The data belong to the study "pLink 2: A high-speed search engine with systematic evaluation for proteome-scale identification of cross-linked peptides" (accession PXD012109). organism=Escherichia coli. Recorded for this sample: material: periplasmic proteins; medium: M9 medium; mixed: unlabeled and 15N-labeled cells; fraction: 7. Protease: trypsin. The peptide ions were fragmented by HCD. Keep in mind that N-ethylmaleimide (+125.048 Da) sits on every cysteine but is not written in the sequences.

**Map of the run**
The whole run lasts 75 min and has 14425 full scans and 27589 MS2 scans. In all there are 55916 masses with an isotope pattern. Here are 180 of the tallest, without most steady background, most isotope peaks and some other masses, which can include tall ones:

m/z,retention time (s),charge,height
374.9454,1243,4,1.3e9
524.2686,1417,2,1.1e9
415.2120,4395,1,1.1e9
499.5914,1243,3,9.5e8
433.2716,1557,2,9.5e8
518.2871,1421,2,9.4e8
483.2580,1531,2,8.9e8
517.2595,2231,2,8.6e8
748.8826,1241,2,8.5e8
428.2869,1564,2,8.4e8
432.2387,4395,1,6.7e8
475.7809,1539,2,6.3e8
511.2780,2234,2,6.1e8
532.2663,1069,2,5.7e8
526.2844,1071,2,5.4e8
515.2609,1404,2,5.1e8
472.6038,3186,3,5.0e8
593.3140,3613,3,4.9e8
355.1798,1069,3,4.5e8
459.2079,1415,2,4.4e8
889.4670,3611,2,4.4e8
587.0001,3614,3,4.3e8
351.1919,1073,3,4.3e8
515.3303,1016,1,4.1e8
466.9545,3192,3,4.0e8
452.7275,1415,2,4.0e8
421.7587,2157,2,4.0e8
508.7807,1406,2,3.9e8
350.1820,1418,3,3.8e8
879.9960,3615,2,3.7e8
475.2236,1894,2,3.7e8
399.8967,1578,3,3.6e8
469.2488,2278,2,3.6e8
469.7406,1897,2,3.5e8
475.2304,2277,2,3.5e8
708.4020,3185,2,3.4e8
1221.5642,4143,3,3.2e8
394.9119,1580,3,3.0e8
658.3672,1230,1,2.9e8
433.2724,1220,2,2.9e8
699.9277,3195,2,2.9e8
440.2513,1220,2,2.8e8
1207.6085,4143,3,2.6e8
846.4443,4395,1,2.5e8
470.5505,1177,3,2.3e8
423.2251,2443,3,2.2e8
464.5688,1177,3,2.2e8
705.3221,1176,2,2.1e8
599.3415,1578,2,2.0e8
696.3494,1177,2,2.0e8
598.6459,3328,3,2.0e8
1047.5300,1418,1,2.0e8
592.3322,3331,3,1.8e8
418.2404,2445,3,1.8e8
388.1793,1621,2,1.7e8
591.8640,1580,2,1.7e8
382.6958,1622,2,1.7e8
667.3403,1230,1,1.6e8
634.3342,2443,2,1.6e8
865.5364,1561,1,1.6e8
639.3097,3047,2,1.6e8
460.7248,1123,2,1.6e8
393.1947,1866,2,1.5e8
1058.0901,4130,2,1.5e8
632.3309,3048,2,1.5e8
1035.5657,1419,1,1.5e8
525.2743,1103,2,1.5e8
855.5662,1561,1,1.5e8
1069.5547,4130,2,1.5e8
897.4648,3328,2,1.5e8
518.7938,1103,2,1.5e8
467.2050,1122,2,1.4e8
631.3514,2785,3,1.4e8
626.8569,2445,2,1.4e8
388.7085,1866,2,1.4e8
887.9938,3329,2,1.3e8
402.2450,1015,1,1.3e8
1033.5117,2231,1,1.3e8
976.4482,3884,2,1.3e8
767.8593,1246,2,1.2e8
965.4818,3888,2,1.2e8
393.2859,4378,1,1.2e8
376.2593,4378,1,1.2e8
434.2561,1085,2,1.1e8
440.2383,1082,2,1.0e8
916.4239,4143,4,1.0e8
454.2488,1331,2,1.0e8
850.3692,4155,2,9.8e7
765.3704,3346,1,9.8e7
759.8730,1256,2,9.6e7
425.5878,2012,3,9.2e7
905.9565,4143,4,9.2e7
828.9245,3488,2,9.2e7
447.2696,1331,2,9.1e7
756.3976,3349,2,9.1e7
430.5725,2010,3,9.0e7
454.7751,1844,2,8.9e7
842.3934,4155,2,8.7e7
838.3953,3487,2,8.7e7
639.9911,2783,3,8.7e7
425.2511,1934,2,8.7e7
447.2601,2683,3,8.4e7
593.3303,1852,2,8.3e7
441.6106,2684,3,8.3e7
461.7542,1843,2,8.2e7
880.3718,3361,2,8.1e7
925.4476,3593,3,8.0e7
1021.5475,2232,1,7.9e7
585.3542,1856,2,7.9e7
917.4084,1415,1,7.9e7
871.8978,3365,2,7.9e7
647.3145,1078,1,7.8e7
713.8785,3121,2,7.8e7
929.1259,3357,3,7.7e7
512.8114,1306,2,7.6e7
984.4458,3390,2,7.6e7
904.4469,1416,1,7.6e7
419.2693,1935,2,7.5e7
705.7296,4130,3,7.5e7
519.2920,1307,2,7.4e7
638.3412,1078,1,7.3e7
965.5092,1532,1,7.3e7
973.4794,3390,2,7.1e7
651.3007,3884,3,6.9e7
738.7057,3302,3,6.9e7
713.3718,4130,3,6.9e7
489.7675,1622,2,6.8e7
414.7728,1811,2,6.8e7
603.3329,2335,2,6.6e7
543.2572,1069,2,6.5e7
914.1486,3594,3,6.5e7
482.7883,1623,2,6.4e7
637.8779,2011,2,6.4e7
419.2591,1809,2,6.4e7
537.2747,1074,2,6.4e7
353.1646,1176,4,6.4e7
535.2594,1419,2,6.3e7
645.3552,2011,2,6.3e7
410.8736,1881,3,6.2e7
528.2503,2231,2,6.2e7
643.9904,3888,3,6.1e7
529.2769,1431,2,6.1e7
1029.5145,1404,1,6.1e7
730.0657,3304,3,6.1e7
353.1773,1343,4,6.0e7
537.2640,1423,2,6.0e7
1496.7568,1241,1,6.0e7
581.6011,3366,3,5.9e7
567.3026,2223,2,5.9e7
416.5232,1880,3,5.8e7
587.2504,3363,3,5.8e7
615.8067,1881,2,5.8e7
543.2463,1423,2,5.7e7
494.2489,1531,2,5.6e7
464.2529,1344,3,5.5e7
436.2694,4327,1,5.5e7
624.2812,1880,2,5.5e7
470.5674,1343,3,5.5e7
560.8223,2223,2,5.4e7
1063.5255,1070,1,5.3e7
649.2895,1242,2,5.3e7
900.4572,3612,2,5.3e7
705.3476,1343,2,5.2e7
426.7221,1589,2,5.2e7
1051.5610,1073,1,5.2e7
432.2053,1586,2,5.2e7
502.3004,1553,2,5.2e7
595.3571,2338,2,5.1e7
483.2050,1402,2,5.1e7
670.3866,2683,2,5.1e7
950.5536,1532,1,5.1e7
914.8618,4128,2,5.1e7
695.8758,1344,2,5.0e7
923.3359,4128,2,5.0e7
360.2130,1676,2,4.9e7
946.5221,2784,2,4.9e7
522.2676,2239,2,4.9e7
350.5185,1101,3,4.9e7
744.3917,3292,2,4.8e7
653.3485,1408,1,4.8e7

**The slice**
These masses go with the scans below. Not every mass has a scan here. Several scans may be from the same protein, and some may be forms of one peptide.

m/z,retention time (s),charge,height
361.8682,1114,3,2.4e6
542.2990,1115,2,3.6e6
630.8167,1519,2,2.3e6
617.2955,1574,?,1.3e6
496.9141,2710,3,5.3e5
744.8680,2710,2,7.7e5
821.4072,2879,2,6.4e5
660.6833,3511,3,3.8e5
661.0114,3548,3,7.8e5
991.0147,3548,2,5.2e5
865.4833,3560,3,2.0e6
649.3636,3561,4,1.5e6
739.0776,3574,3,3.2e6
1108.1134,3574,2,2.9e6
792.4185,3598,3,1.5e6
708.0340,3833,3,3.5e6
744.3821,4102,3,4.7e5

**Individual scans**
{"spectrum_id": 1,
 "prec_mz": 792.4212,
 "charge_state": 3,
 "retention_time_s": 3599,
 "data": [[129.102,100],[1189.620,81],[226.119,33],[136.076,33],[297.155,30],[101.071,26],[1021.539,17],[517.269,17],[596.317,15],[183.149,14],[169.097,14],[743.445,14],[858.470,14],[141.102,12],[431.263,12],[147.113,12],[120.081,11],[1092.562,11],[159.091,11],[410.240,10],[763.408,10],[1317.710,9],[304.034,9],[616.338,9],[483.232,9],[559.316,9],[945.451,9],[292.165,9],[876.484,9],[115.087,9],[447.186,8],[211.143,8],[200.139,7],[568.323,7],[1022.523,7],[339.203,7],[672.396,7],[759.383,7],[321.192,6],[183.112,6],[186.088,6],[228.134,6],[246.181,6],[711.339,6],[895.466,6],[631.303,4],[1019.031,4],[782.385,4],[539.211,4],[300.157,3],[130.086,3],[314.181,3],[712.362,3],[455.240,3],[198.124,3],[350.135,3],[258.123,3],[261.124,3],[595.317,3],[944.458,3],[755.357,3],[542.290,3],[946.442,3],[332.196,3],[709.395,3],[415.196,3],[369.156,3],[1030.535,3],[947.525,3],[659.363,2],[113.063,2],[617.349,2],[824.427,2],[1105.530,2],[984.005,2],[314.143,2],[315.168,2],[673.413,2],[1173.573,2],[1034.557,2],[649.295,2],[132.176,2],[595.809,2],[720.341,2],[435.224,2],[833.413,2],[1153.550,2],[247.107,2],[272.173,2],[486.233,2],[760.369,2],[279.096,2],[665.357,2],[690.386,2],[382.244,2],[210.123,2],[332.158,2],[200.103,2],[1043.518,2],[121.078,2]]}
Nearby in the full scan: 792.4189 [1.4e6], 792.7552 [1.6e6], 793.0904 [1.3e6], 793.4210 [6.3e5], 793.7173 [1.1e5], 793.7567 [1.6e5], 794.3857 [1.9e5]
Assignment: LPQAWLDAYKPAYDALQGQVK
Reliability: near certain
Protein: 5-methyltetrahydropteroyltriglutamate--homocysteine methyltransferase (metE, Q8X8L5)
Annotated peaks: [(101.071, "immonium Q"), (129.102, "y1-H2O"), (130.086, "y1-NH3"), (136.076, "immonium Y"), (141.102, "internal PA-CO"), (147.113, "y1"), (159.091, "immonium W"), (169.097, "internal PA"), (183.149, "a2"), (186.088, "internal QG"), (198.124, "internal PQ-CO"), (200.103, "internal QA"), (200.139, "internal QV-CO"), (211.143, "b2"), (226.119, "internal PQ"), (228.134, "internal QV"), (246.181, "y2"), (258.123, "internal AW"), (279.096, "internal YD"), (292.165, "internal YK"), (297.155, "internal PQA"), (300.157, "internal LDA"), (314.143, "internal QGQ"), (321.192, "b3-H2O"), (332.158, "internal PAY"), (339.203, "b3"), (350.135, "internal DAY"), (382.244, "a4"), (410.240, "b4"), (415.196, "internal WLD"), (431.263, "y4"), (447.186, "internal PAYD"), (483.232, "internal PQAW"), (486.233, "internal AWLD"), (542.290, "y5-NH3"), (559.316, "y5"), (568.323, "a5"), (595.317, "y11^2"), (596.317, "b5"), (659.363, "y12^2"), (672.396, "y6"), (709.395, "b6"), (743.445, "y7"), (759.383, "b13^2"), (824.427, "b7"), (858.470, "y8"), (895.466, "b8"), (1019.031, "y18^2"), (1021.539, "y9"), (1092.562, "y10"), (1189.620, "y11"), (1317.710, "y12")]

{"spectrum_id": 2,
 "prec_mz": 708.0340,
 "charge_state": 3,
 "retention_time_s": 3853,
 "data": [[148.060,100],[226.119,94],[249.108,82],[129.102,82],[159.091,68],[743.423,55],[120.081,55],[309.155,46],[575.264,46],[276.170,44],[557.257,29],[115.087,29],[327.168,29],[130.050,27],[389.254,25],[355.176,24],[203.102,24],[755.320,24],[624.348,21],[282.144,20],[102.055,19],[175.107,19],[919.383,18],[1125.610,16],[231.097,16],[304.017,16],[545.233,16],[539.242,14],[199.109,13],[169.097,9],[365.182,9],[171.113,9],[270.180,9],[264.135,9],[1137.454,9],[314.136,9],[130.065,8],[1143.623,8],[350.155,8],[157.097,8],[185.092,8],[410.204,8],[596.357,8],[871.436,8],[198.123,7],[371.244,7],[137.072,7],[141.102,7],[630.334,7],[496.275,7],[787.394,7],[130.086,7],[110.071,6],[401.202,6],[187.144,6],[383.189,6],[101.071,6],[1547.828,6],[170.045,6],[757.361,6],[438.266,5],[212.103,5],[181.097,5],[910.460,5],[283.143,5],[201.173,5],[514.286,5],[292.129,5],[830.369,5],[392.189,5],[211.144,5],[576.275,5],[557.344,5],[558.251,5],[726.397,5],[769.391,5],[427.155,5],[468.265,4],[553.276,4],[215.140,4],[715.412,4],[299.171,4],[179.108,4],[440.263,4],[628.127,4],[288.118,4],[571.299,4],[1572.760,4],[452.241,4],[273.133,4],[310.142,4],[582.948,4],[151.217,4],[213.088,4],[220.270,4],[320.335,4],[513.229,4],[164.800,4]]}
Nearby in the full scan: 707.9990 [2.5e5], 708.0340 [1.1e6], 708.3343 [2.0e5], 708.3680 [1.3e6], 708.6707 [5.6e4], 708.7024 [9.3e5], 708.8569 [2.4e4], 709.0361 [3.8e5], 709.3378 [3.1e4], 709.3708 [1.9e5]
Assignment: FKLPAWPTTTIGSFPQTTE
Reliability: near certain
Protein: 5-methyltetrahydropteroyltriglutamate--homocysteine methyltransferase (metE, Q8X8L5)
Annotated peaks: [(101.071, "immonium Q"), (102.055, "immonium E"), (120.081, "immonium F"), (130.050, "y1-H2O"), (141.102, "internal PA-CO"), (148.060, "y1"), (159.091, "immonium W"), (169.097, "internal PA"), (171.113, "internal IG"), (175.107, "internal TT-CO"), (181.097, "internal PT-H2O"), (185.092, "internal TT-H2O"), (187.144, "internal TI-CO"), (198.123, "internal PQ-CO"), (199.109, "internal PT"), (203.102, "internal TT"), (211.144, "internal LP"), (215.140, "internal TI"), (226.119, "internal PQ"), (231.097, "y2-H2O"), (249.108, "y2"), (276.170, "b2"), (292.129, "internal GSF"), (309.155, "internal PQT-H2O"), (327.168, "internal PQT"), (350.155, "y3"), (355.176, "internal PAW"), (371.244, "b3-H2O"), (389.254, "b3"), (401.202, "internal PTTT"), (514.286, "internal PTTTI"), (553.276, "internal PAWPT"), (557.257, "y5-H2O"), (557.344, "b5"), (575.264, "y5"), (726.397, "b6-NH3"), (743.423, "b6"), (1125.610, "b10-H2O"), (1143.623, "b10"), (1547.828, "b14")]

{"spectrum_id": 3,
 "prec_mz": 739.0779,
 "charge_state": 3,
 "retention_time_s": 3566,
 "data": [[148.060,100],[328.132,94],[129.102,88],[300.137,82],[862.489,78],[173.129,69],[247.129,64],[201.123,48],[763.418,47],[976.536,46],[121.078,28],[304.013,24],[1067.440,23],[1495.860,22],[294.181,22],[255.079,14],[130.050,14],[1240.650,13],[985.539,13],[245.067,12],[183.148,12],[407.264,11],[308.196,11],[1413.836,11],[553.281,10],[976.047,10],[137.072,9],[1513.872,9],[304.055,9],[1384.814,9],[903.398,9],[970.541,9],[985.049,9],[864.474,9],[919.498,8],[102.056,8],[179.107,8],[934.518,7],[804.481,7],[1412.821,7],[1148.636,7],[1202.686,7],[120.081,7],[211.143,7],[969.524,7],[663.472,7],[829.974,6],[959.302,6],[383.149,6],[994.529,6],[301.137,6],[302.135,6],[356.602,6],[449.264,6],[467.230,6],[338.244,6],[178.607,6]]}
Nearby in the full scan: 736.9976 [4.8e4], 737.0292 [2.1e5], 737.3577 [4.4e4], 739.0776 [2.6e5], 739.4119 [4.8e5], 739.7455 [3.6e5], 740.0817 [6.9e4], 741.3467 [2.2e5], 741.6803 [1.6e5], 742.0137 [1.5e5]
Assignment: CVKPPIVIGDVSRPAPITVE
Reliability: very likely
Protein: 5-methyltetrahydropteroyltriglutamate--homocysteine methyltransferase (metE, Q8X8L5)
Annotated peaks: [(102.056, "immonium E"), (130.050, "y1-H2O"), (148.060, "y1"), (173.129, "internal TV-CO"), (183.148, "internal PI-CO"), (201.123, "internal TV"), (211.143, "internal PI"), (247.129, "y2"), (300.137, "a2"), (302.135, "internal DVS"), (308.196, "internal PPI"), (328.132, "b2"), (407.264, "internal PPIV"), (553.281, "b4"), (763.418, "b6"), (862.489, "b7"), (934.518, "b17^2"), (969.524, "y9"), (976.047, "b18-H2O^2"), (976.536, "b18-NH3^2"), (985.049, "b18^2"), (1240.650, "y12")]

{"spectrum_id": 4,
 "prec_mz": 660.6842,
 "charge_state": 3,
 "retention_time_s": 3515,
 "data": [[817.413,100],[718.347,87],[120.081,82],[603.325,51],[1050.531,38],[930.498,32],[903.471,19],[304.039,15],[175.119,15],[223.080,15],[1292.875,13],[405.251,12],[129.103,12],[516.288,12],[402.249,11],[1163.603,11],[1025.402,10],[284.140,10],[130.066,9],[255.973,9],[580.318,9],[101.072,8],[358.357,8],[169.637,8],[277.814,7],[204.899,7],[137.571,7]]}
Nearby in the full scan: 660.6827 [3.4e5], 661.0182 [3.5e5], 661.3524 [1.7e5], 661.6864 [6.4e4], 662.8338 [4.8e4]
Assignment: KLYPWSQFIVDSNGVAR
Reliability: near certain
Protein: YtfJ family protein (ytfJ, A0A9Q6ZAA3)
Annotated peaks: [(101.072, "immonium Q"), (120.081, "immonium F"), (175.119, "y1"), (284.140, "internal PW"), (402.249, "y4"), (405.251, "b3"), (516.288, "y5"), (603.325, "y6"), (718.347, "y7"), (817.413, "y8"), (903.471, "b7"), (930.498, "y9"), (1050.531, "b8")]

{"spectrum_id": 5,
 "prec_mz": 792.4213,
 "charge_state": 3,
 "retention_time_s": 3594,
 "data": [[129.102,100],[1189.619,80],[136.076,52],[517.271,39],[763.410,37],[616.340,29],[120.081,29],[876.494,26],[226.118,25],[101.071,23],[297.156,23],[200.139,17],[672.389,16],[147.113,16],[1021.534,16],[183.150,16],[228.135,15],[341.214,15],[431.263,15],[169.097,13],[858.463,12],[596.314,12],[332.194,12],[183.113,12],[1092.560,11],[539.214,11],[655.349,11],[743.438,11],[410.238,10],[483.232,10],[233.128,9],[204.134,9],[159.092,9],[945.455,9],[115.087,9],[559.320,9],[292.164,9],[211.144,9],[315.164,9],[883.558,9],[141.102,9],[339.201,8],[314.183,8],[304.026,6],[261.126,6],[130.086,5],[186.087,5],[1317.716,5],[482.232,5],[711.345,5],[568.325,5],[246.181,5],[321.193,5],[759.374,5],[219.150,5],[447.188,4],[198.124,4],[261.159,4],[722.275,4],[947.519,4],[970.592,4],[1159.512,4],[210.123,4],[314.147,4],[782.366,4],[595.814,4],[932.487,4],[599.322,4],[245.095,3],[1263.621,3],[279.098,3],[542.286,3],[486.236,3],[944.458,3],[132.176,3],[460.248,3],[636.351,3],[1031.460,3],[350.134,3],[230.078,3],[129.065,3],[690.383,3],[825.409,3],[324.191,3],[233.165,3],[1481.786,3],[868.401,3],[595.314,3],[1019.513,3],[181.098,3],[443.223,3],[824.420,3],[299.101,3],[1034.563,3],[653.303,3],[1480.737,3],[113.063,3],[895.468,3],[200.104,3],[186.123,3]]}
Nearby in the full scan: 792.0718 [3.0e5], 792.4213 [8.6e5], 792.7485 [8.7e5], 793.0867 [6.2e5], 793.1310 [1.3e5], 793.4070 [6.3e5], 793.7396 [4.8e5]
The same precursor as scan 1 and at about the same time. Shared peaks include that scan's y5, y7, y8, y9, y10, y11, y11^2 and y12.
Assignment: LPQAWLDAYKPAYDALQGQVK
Reliability: near certain
Protein: 5-methyltetrahydropteroyltriglutamate--homocysteine methyltransferase (metE, Q8X8L5)
Annotated peaks: [(101.071, "immonium Q"), (129.102, "y1-H2O"), (130.086, "y1-NH3"), (136.076, "immonium Y"), (147.113, "y1"), (159.092, "immonium W"), (183.150, "a2"), (211.144, "b2"), (246.181, "y2"), (297.156, "internal PQA"), (314.147, "internal QGQ"), (321.193, "b3-H2O"), (339.201, "b3"), (350.134, "internal DAY"), (410.238, "b4"), (431.263, "y4"), (447.188, "internal PAYD"), (483.232, "internal PQAW"), (486.236, "internal AWLD"), (542.286, "y5-NH3"), (559.320, "y5"), (568.325, "a5"), (595.314, "y11^2"), (595.814, "y11^2 M+1"), (596.314, "b5"), (711.345, "internal PQAWLD"), (743.438, "y7"), (824.420, "b7"), (825.409, "y15-NH3^2"), (858.463, "y8"), (895.468, "b8"), (1021.534, "y9"), (1092.560, "y10"), (1189.619, "y11"), (1317.716, "y12")]

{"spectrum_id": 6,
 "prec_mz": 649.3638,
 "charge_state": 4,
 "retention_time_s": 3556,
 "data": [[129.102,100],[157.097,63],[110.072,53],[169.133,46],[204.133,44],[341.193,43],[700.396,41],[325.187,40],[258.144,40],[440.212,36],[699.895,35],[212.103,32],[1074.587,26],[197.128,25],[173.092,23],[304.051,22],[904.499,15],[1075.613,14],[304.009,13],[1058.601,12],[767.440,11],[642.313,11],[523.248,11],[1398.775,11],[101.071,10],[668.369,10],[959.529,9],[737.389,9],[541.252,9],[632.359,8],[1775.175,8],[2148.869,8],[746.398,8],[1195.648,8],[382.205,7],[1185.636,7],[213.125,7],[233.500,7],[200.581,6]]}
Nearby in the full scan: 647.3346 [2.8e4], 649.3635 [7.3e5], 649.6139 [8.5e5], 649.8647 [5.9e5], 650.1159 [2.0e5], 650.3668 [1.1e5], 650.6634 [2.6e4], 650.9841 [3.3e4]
Assignment: GVTPNLDTITALPVQGLHVDLVHGK
Reliability: very likely
Protein: 5-methyltetrahydropteroyltriglutamate--homocysteine methyltransferase (metE, Q8X8L5)
Annotated peaks: [(101.071, "immonium Q"), (110.072, "immonium H"), (129.102, "a2"), (157.097, "b2"), (169.133, "internal PV-CO"), (173.092, "internal TA"), (197.128, "internal PV"), (204.133, "y2"), (212.103, "internal PN"), (258.144, "b3"), (325.187, "internal PNL"), (341.193, "y3"), (382.205, "internal PVQG"), (440.212, "internal PNLD"), (668.369, "y6"), (699.895, "y13^2"), (700.396, "y13^2 M+1"), (767.440, "y7"), (904.499, "y8"), (1185.636, "y11-NH3"), (1398.775, "y13")]

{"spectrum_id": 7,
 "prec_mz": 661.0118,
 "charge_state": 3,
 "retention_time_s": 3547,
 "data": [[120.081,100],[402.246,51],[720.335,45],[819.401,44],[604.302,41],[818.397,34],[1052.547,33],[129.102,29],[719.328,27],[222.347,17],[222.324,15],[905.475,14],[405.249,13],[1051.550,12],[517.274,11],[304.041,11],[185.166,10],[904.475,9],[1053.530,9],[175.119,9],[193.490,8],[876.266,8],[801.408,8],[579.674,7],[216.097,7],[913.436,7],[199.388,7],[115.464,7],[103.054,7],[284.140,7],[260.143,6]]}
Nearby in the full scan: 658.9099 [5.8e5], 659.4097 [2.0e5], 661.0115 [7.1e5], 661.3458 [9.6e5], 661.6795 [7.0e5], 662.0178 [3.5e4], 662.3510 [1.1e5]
Compared with scan 4, this peptide measures about 0.98 Da heavier. Shared peaks include scan 4's b3, y1 and y4. Shifted by that mass: scan 4's y5 to 517.274, y6 to 604.302, y7 to 719.328, y8 to 818.397.
Assignment: KLYPWSQFIVDSN[+0.9840]GVAR
Reliability: very likely
Protein: YtfJ family protein (ytfJ, A0A9Q6ZAA3)
Annotated peaks: [(120.081, "immonium F"), (175.119, "y1"), (216.097, "internal SQ"), (284.140, "internal PW"), (402.246, "y4"), (405.249, "b3"), (517.274, "y5"), (604.302, "y6"), (719.328, "y7"), (818.397, "y8")]

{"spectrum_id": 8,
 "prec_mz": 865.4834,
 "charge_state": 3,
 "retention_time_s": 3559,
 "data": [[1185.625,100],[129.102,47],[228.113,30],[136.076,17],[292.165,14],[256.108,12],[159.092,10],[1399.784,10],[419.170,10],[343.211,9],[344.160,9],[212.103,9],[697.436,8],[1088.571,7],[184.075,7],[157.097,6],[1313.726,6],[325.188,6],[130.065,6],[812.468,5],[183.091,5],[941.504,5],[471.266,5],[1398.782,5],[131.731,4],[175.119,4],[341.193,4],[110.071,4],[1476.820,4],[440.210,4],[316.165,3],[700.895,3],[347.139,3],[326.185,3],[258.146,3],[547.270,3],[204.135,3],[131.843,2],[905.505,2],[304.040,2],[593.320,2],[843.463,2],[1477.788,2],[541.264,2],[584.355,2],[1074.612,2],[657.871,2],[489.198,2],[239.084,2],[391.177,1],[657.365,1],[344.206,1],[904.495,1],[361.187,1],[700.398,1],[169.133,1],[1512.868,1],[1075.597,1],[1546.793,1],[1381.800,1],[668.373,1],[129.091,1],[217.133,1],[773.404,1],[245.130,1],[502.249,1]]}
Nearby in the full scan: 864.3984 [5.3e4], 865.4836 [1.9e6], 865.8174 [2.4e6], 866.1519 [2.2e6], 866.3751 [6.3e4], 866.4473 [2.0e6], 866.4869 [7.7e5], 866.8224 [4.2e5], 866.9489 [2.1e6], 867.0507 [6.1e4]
The same neutral mass as scan 6, in a different charge state and at about the same time. Shared peaks include scan 6's b2, b3, y2, y3, y6, y8 and y13.
Assignment: GVTPNLDTITALPVQGLHVDLVHGK
Reliability: very likely
Protein: 5-methyltetrahydropteroyltriglutamate--homocysteine methyltransferase (metE, Q8X8L5)
Annotated peaks: [(110.071, "immonium H"), (129.102, "a2"), (157.097, "b2"), (204.135, "y2"), (212.103, "internal PN"), (258.146, "b3"), (325.188, "internal PNL"), (341.193, "y3"), (541.264, "internal PNLDT"), (593.320, "y11-NH3^2"), (668.373, "y6"), (904.495, "y8"), (905.505, "b18-H2O^2"), (1074.612, "y10"), (1185.625, "y11-NH3"), (1398.782, "y13")]

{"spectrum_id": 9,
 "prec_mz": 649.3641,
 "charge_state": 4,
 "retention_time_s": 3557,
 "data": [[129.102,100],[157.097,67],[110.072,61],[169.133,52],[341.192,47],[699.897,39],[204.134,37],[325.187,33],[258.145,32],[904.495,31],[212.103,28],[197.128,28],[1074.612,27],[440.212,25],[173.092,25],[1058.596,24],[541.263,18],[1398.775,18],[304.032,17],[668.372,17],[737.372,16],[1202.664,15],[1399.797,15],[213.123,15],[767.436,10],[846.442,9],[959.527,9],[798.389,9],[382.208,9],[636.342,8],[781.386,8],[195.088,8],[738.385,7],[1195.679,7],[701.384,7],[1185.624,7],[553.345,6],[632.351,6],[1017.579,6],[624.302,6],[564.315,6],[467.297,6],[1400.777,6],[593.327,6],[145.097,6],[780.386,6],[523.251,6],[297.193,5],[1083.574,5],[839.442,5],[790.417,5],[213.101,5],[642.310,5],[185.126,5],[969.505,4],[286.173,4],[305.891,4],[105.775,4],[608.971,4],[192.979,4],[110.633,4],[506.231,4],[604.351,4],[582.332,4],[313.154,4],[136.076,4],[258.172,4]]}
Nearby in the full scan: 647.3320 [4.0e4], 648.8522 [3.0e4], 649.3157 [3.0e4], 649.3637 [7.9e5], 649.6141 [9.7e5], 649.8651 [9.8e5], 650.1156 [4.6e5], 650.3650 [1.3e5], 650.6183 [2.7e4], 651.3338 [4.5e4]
The same neutral mass as scan 8, in a different charge state and at about the same time. The peaks in common include that scan's b2, b3, y2, y3, y6, y8, y10 and y13.
Assignment: GVTPNLDTITALPVQGLHVDLVHGK
Reliability: near certain
Protein: 5-methyltetrahydropteroyltriglutamate--homocysteine methyltransferase (metE, Q8X8L5)
Annotated peaks: [(110.072, "immonium H"), (129.102, "a2"), (145.097, "internal TA-CO"), (157.097, "b2"), (169.133, "internal PV-CO"), (173.092, "internal TA"), (185.126, "internal AL"), (195.088, "internal HG"), (197.128, "internal PV"), (204.134, "y2"), (212.103, "internal PN"), (258.145, "b3"), (325.187, "internal PNL"), (341.192, "y3"), (382.208, "internal PVQG"), (440.212, "internal PNLD"), (541.263, "internal PNLDT"), (553.345, "y5"), (564.315, "b6-H2O"), (582.332, "b6"), (593.327, "y11-NH3^2"), (632.351, "internal PVQGLH"), (668.372, "y6"), (699.897, "y13^2"), (767.436, "y7"), (780.386, "b8-H2O"), (781.386, "b8-NH3"), (798.389, "b8"), (904.495, "y8"), (1017.579, "y9"), (1074.612, "y10"), (1083.574, "b11"), (1185.624, "y11-NH3"), (1202.664, "y11"), (1398.775, "y13")]

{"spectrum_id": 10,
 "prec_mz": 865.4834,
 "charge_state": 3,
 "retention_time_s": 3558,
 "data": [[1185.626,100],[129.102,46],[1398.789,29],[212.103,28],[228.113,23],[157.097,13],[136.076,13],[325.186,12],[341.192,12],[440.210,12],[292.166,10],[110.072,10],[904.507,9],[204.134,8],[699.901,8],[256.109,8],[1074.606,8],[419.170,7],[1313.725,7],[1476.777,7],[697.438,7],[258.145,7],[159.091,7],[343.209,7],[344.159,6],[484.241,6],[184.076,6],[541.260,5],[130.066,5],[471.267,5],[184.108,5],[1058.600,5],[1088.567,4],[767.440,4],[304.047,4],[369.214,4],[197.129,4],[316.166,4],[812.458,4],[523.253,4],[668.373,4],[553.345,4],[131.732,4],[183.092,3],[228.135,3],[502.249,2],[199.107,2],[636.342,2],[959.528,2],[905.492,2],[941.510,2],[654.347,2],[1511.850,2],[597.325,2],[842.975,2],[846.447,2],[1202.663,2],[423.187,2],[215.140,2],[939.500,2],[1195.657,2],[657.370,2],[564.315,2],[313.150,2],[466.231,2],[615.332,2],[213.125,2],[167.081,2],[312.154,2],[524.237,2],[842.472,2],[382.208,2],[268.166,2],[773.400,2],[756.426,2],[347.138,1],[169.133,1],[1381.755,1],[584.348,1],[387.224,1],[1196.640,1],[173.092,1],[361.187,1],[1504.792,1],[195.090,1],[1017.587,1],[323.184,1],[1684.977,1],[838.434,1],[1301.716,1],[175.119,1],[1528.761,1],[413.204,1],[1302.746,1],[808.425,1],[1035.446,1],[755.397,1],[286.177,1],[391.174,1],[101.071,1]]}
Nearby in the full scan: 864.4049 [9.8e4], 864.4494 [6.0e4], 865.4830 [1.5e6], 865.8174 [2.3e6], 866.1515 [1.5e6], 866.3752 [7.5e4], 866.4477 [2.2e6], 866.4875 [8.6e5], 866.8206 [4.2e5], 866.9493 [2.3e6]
The same precursor as scan 8 and at about the same time. Recurring here: scan 8's b2, b3, y2, y3, y6, y8, y10 and y13.
Assignment: GVTPNLDTITALPVQGLHVDLVHGK
Reliability: near certain
Protein: 5-methyltetrahydropteroyltriglutamate--homocysteine methyltransferase (metE, Q8X8L5)
Annotated peaks: [(101.071, "immonium Q"), (110.072, "immonium H"), (129.102, "a2"), (157.097, "b2"), (169.133, "internal PV-CO"), (173.092, "internal TA"), (184.108, "internal PN-CO"), (195.090, "internal HG"), (197.129, "internal PV"), (199.107, "internal TP"), (204.134, "y2"), (212.103, "internal PN"), (215.140, "internal TI"), (228.135, "internal NL"), (258.145, "b3"), (268.166, "internal ITA-H2O"), (286.177, "internal ITA"), (313.150, "internal TPN"), (323.184, "y3-H2O"), (325.186, "internal PNL"), (341.192, "y3"), (382.208, "internal PVQG"), (387.224, "internal TITA"), (541.260, "internal PNLDT"), (553.345, "y5"), (564.315, "b6-H2O"), (654.347, "internal PNLDTI"), (668.373, "y6"), (699.901, "y13^2"), (756.426, "y14^2"), (767.440, "y7"), (842.472, "y16^2"), (842.975, "y16^2 M+1"), (904.507, "y8"), (905.492, "b18-H2O^2"), (1017.587, "y9"), (1074.606, "y10"), (1185.626, "y11-NH3"), (1196.640, "b12"), (1202.663, "y11"), (1301.716, "y12"), (1381.755, "y13-NH3"), (1398.789, "y13"), (1511.850, "y14")]

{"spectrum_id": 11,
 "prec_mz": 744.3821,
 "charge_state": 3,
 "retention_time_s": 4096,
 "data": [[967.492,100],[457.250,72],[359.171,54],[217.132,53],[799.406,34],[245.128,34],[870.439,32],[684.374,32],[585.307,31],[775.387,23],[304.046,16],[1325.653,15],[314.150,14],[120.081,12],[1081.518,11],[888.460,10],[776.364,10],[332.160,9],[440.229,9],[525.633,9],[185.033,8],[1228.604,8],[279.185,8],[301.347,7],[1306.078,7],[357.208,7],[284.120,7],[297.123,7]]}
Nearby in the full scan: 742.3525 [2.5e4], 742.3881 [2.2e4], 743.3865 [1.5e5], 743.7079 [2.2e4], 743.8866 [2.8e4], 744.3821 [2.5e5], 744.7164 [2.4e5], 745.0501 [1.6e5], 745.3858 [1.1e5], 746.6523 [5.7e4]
Assignment: QSPFSFVLPFNPADVQPNAR
Reliability: very likely
Protein: Glycoprotein/polysaccharide metabolism (ybaY, A0A9Q7EEM7)
Annotated peaks: [(120.081, "immonium F"), (217.132, "internal PF-CO"), (245.128, "internal PF"), (314.150, "internal SPF-H2O"), (332.160, "internal SPF"), (359.171, "internal PFN"), (457.250, "y4"), (585.307, "y5"), (684.374, "y6"), (776.364, "b7-NH3"), (799.406, "y7"), (870.439, "y8"), (888.460, "b8-H2O"), (967.492, "y9"), (1228.604, "y11"), (1325.653, "y12")]

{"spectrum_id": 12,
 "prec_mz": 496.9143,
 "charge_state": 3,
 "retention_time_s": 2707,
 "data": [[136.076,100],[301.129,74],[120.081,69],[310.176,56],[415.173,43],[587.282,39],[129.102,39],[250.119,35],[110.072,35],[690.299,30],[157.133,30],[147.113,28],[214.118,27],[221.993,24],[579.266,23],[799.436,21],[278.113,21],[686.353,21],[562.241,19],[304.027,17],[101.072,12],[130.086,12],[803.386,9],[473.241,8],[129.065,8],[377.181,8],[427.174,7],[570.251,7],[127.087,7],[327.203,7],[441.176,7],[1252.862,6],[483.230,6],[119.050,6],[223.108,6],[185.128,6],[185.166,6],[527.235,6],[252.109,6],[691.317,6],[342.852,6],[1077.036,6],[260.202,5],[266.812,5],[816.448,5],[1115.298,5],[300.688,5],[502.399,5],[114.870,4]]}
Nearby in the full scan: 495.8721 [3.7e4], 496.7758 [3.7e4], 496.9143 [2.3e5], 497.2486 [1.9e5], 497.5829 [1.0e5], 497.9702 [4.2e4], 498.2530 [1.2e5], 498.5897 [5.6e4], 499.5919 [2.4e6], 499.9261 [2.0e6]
Assignment: YHNFQLVNYYK
Reliability: near certain
Protein: Adenylosuccinate synthetase (purA, P0A7D6)
Annotated peaks: [(101.072, "immonium Q"), (110.072, "immonium H"), (120.081, "immonium F"), (129.102, "y1-H2O"), (130.086, "y1-NH3"), (136.076, "immonium Y"), (147.113, "y1"), (214.118, "internal VN"), (250.119, "internal NY-CO"), (252.109, "internal HN"), (278.113, "internal NY"), (301.129, "b2"), (310.176, "y2"), (327.203, "internal LVN"), (377.181, "internal VNY"), (415.173, "b3"), (441.176, "internal NYY"), (473.241, "y3"), (527.235, "internal HNFQ"), (562.241, "b4"), (570.251, "y4-NH3"), (587.282, "y4"), (686.353, "y5"), (690.299, "b5"), (799.436, "y6"), (803.386, "b6")]

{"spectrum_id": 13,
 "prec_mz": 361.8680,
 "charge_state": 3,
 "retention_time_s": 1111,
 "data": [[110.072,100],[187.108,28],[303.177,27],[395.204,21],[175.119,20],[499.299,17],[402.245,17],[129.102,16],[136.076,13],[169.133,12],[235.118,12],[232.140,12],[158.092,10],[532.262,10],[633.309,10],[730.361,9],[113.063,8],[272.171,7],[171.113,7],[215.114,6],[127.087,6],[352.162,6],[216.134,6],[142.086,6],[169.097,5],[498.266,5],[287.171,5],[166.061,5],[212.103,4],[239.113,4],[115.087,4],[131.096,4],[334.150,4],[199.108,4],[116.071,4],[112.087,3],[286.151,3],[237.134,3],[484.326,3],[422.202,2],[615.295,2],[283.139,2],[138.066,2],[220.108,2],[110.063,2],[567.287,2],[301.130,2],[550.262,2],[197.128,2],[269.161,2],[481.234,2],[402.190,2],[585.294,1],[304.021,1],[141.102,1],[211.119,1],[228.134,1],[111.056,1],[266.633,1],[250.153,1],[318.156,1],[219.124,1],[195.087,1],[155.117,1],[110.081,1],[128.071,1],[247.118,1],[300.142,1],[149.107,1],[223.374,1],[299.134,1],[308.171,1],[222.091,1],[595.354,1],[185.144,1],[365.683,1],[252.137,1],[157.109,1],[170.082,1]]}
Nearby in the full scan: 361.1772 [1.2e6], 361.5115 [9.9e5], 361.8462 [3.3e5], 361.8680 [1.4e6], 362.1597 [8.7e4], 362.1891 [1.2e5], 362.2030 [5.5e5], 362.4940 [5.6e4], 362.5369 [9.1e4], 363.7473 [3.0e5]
Assignment: SKAPNSPVAGR
Reliability: near certain
Protein: Phosphate acetyltransferase (pta, P0A9M8)
Annotated peaks: [(112.087, "immonium R-NH3"), (157.109, "y1-H2O"), (158.092, "y1-NH3"), (175.119, "y1"), (199.108, "b2-NH3"), (215.114, "y2-NH3"), (216.134, "b2"), (228.134, "internal VAG"), (232.140, "y2"), (250.153, "y5^2"), (269.161, "b3-H2O"), (283.139, "internal APN"), (286.151, "y3-NH3"), (287.171, "b3"), (299.134, "internal PNS"), (303.177, "y3"), (402.245, "y4"), (498.266, "b5"), (499.299, "y5"), (567.287, "b6-H2O"), (585.294, "b6")]
Apparently also in the isolation window: DVHPTHYGR (3+), giving b3 352.162, y3 395.204, y4 532.262, b5 550.262, y5 633.309, y6 730.361

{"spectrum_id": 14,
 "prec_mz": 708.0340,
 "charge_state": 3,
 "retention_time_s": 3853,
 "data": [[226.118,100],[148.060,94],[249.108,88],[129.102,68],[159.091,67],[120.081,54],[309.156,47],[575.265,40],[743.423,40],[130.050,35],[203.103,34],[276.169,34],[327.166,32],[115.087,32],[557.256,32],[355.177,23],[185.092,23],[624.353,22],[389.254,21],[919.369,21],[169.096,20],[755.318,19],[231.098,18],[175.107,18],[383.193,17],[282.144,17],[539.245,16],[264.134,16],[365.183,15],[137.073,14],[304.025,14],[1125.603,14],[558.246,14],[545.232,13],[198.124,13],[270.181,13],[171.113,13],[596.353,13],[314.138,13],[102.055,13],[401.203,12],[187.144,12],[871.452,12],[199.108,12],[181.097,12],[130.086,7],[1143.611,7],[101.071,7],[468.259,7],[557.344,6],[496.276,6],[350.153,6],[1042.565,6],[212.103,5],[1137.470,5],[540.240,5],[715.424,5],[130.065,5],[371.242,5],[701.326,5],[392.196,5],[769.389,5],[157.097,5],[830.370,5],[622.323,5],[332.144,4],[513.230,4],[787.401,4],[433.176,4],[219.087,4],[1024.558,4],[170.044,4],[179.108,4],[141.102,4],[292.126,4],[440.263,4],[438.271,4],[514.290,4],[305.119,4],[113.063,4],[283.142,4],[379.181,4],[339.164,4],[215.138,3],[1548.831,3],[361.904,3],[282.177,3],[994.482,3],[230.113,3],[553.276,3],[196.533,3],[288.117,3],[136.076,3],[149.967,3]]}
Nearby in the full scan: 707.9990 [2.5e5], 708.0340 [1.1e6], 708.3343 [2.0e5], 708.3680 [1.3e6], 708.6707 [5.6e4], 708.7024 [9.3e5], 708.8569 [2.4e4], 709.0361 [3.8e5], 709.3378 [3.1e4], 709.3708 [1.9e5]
The same precursor as scan 2 and at about the same time. The peaks in common include that scan's b3, b5, b6, b10, y1, y2, y3 and y5.
Assignment: FKLPAWPTTTIGSFPQTTE
Reliability: near certain
Protein: 5-methyltetrahydropteroyltriglutamate--homocysteine methyltransferase (metE, Q8X8L5)
Annotated peaks: [(101.071, "immonium Q"), (102.055, "immonium E"), (120.081, "immonium F"), (130.050, "y1-H2O"), (148.060, "y1"), (159.091, "immonium W"), (231.098, "y2-H2O"), (249.108, "y2"), (276.169, "b2"), (292.126, "internal GSF"), (309.156, "internal PQT-H2O"), (327.166, "internal PQT"), (332.144, "y3-H2O"), (350.153, "y3"), (355.177, "internal PAW"), (371.242, "b3-H2O"), (389.254, "b3"), (401.203, "internal PTTT"), (468.259, "internal LPAW"), (553.276, "internal PAWPT"), (557.256, "y5-H2O"), (557.344, "b5"), (558.246, "y5-NH3"), (575.265, "y5"), (715.424, "a6"), (743.423, "b6"), (1024.558, "b9-H2O"), (1042.565, "b9"), (1125.603, "b10-H2O"), (1143.611, "b10")]

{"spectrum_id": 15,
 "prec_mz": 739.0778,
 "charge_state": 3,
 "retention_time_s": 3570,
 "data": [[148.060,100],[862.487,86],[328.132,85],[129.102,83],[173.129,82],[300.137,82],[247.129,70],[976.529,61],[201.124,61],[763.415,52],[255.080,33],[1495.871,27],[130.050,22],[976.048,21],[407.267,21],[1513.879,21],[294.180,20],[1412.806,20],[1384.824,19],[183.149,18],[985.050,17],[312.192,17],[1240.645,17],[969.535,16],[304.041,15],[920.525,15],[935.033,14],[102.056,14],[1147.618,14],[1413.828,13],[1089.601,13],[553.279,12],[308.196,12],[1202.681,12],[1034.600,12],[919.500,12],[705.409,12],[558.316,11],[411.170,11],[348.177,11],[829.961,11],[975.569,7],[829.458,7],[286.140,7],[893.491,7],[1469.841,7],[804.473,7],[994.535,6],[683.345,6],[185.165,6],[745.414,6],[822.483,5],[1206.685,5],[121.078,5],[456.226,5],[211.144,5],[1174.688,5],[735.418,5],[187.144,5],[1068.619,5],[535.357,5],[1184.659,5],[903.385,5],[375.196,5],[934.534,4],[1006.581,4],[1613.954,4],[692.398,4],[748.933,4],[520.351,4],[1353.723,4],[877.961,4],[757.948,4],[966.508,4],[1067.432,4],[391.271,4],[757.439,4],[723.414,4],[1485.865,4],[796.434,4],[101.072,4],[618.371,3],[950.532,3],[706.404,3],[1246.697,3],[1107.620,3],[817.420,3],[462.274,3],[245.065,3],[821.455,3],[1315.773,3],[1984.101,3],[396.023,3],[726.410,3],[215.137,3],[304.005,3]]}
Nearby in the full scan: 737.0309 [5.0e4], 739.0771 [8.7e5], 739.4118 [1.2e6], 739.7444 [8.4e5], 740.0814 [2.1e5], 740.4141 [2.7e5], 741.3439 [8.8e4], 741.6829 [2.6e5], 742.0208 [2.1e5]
The same precursor as scan 3 and at about the same time. Shared peaks include scan 3's b6, b7, b17^2, b18^2, y1, y2, y9 and y12.
Assignment: CVKPPIVIGDVSRPAPITVE
Reliability: near certain
Protein: 5-methyltetrahydropteroyltriglutamate--homocysteine methyltransferase (metE, Q8X8L5)
Annotated peaks: [(102.056, "immonium E"), (130.050, "y1-H2O"), (148.060, "y1"), (173.129, "internal TV-CO"), (183.149, "internal PI-CO"), (187.144, "internal IT-CO"), (201.124, "internal TV"), (211.144, "internal PI"), (215.137, "internal IT"), (247.129, "y2"), (286.140, "internal IGD"), (294.180, "internal PIT-H2O"), (300.137, "a2"), (308.196, "internal PPI"), (312.192, "internal PIT"), (328.132, "b2"), (348.177, "y3"), (407.267, "internal PPIV"), (456.226, "b3"), (520.351, "internal PPIVI"), (553.279, "b4"), (558.316, "y5"), (726.410, "y7"), (735.418, "a6"), (745.414, "b13^2"), (763.415, "b6"), (829.458, "b15^2"), (829.961, "b15^2 M+1"), (862.487, "b7"), (934.534, "b17^2"), (969.535, "y9"), (975.569, "b8"), (976.048, "b18-H2O^2"), (976.529, "b18-NH3^2"), (985.050, "b18^2"), (1068.619, "y10"), (1147.618, "b10"), (1240.645, "y12"), (1246.697, "b11"), (1353.723, "y13")]

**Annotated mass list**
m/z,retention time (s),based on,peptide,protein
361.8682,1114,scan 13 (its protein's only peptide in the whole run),SKAPNSPVAGR,pta (rests on one peptide)
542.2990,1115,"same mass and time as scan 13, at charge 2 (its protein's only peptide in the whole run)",SKAPNSPVAGR,pta (rests on one peptide)
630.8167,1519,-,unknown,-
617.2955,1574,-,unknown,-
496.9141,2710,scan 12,YHNFQLVNYYK,purA
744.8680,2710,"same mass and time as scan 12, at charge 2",YHNFQLVNYYK,purA
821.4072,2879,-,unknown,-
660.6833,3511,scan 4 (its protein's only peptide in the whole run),KLYPWSQFIVDSNGVAR,ytfJ (rests on one peptide)
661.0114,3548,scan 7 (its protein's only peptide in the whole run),KLYPWSQFIVDSN[+0.9840]GVAR,ytfJ (rests on one peptide)
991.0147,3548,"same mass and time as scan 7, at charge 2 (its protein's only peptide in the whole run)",KLYPWSQFIVDSN[+0.9840]GVAR,ytfJ (rests on one peptide)
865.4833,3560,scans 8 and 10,GVTPNLDTITALPVQGLHVDLVHGK,metE
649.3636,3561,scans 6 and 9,GVTPNLDTITALPVQGLHVDLVHGK,metE
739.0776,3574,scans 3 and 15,CVKPPIVIGDVSRPAPITVE,metE
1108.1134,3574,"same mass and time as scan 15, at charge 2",CVKPPIVIGDVSRPAPITVE,metE
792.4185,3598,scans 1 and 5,LPQAWLDAYKPAYDALQGQVK,metE
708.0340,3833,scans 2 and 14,FKLPAWPTTTIGSFPQTTE,metE
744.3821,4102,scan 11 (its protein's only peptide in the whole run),QSPFSFVLPFNPADVQPNAR,ybaY (rests on one peptide)

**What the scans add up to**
- Scans 1, 2, 3, 5, 6, 8, 9, 10, 14 and 15: 4 peptides of 5-methyltetrahydropteroyltriglutamate--homocysteine methyltransferase (metE, Q8X8L5). These scans cover residues 217-237, 246-270, 421-439 and 516-535 of its 753 residues.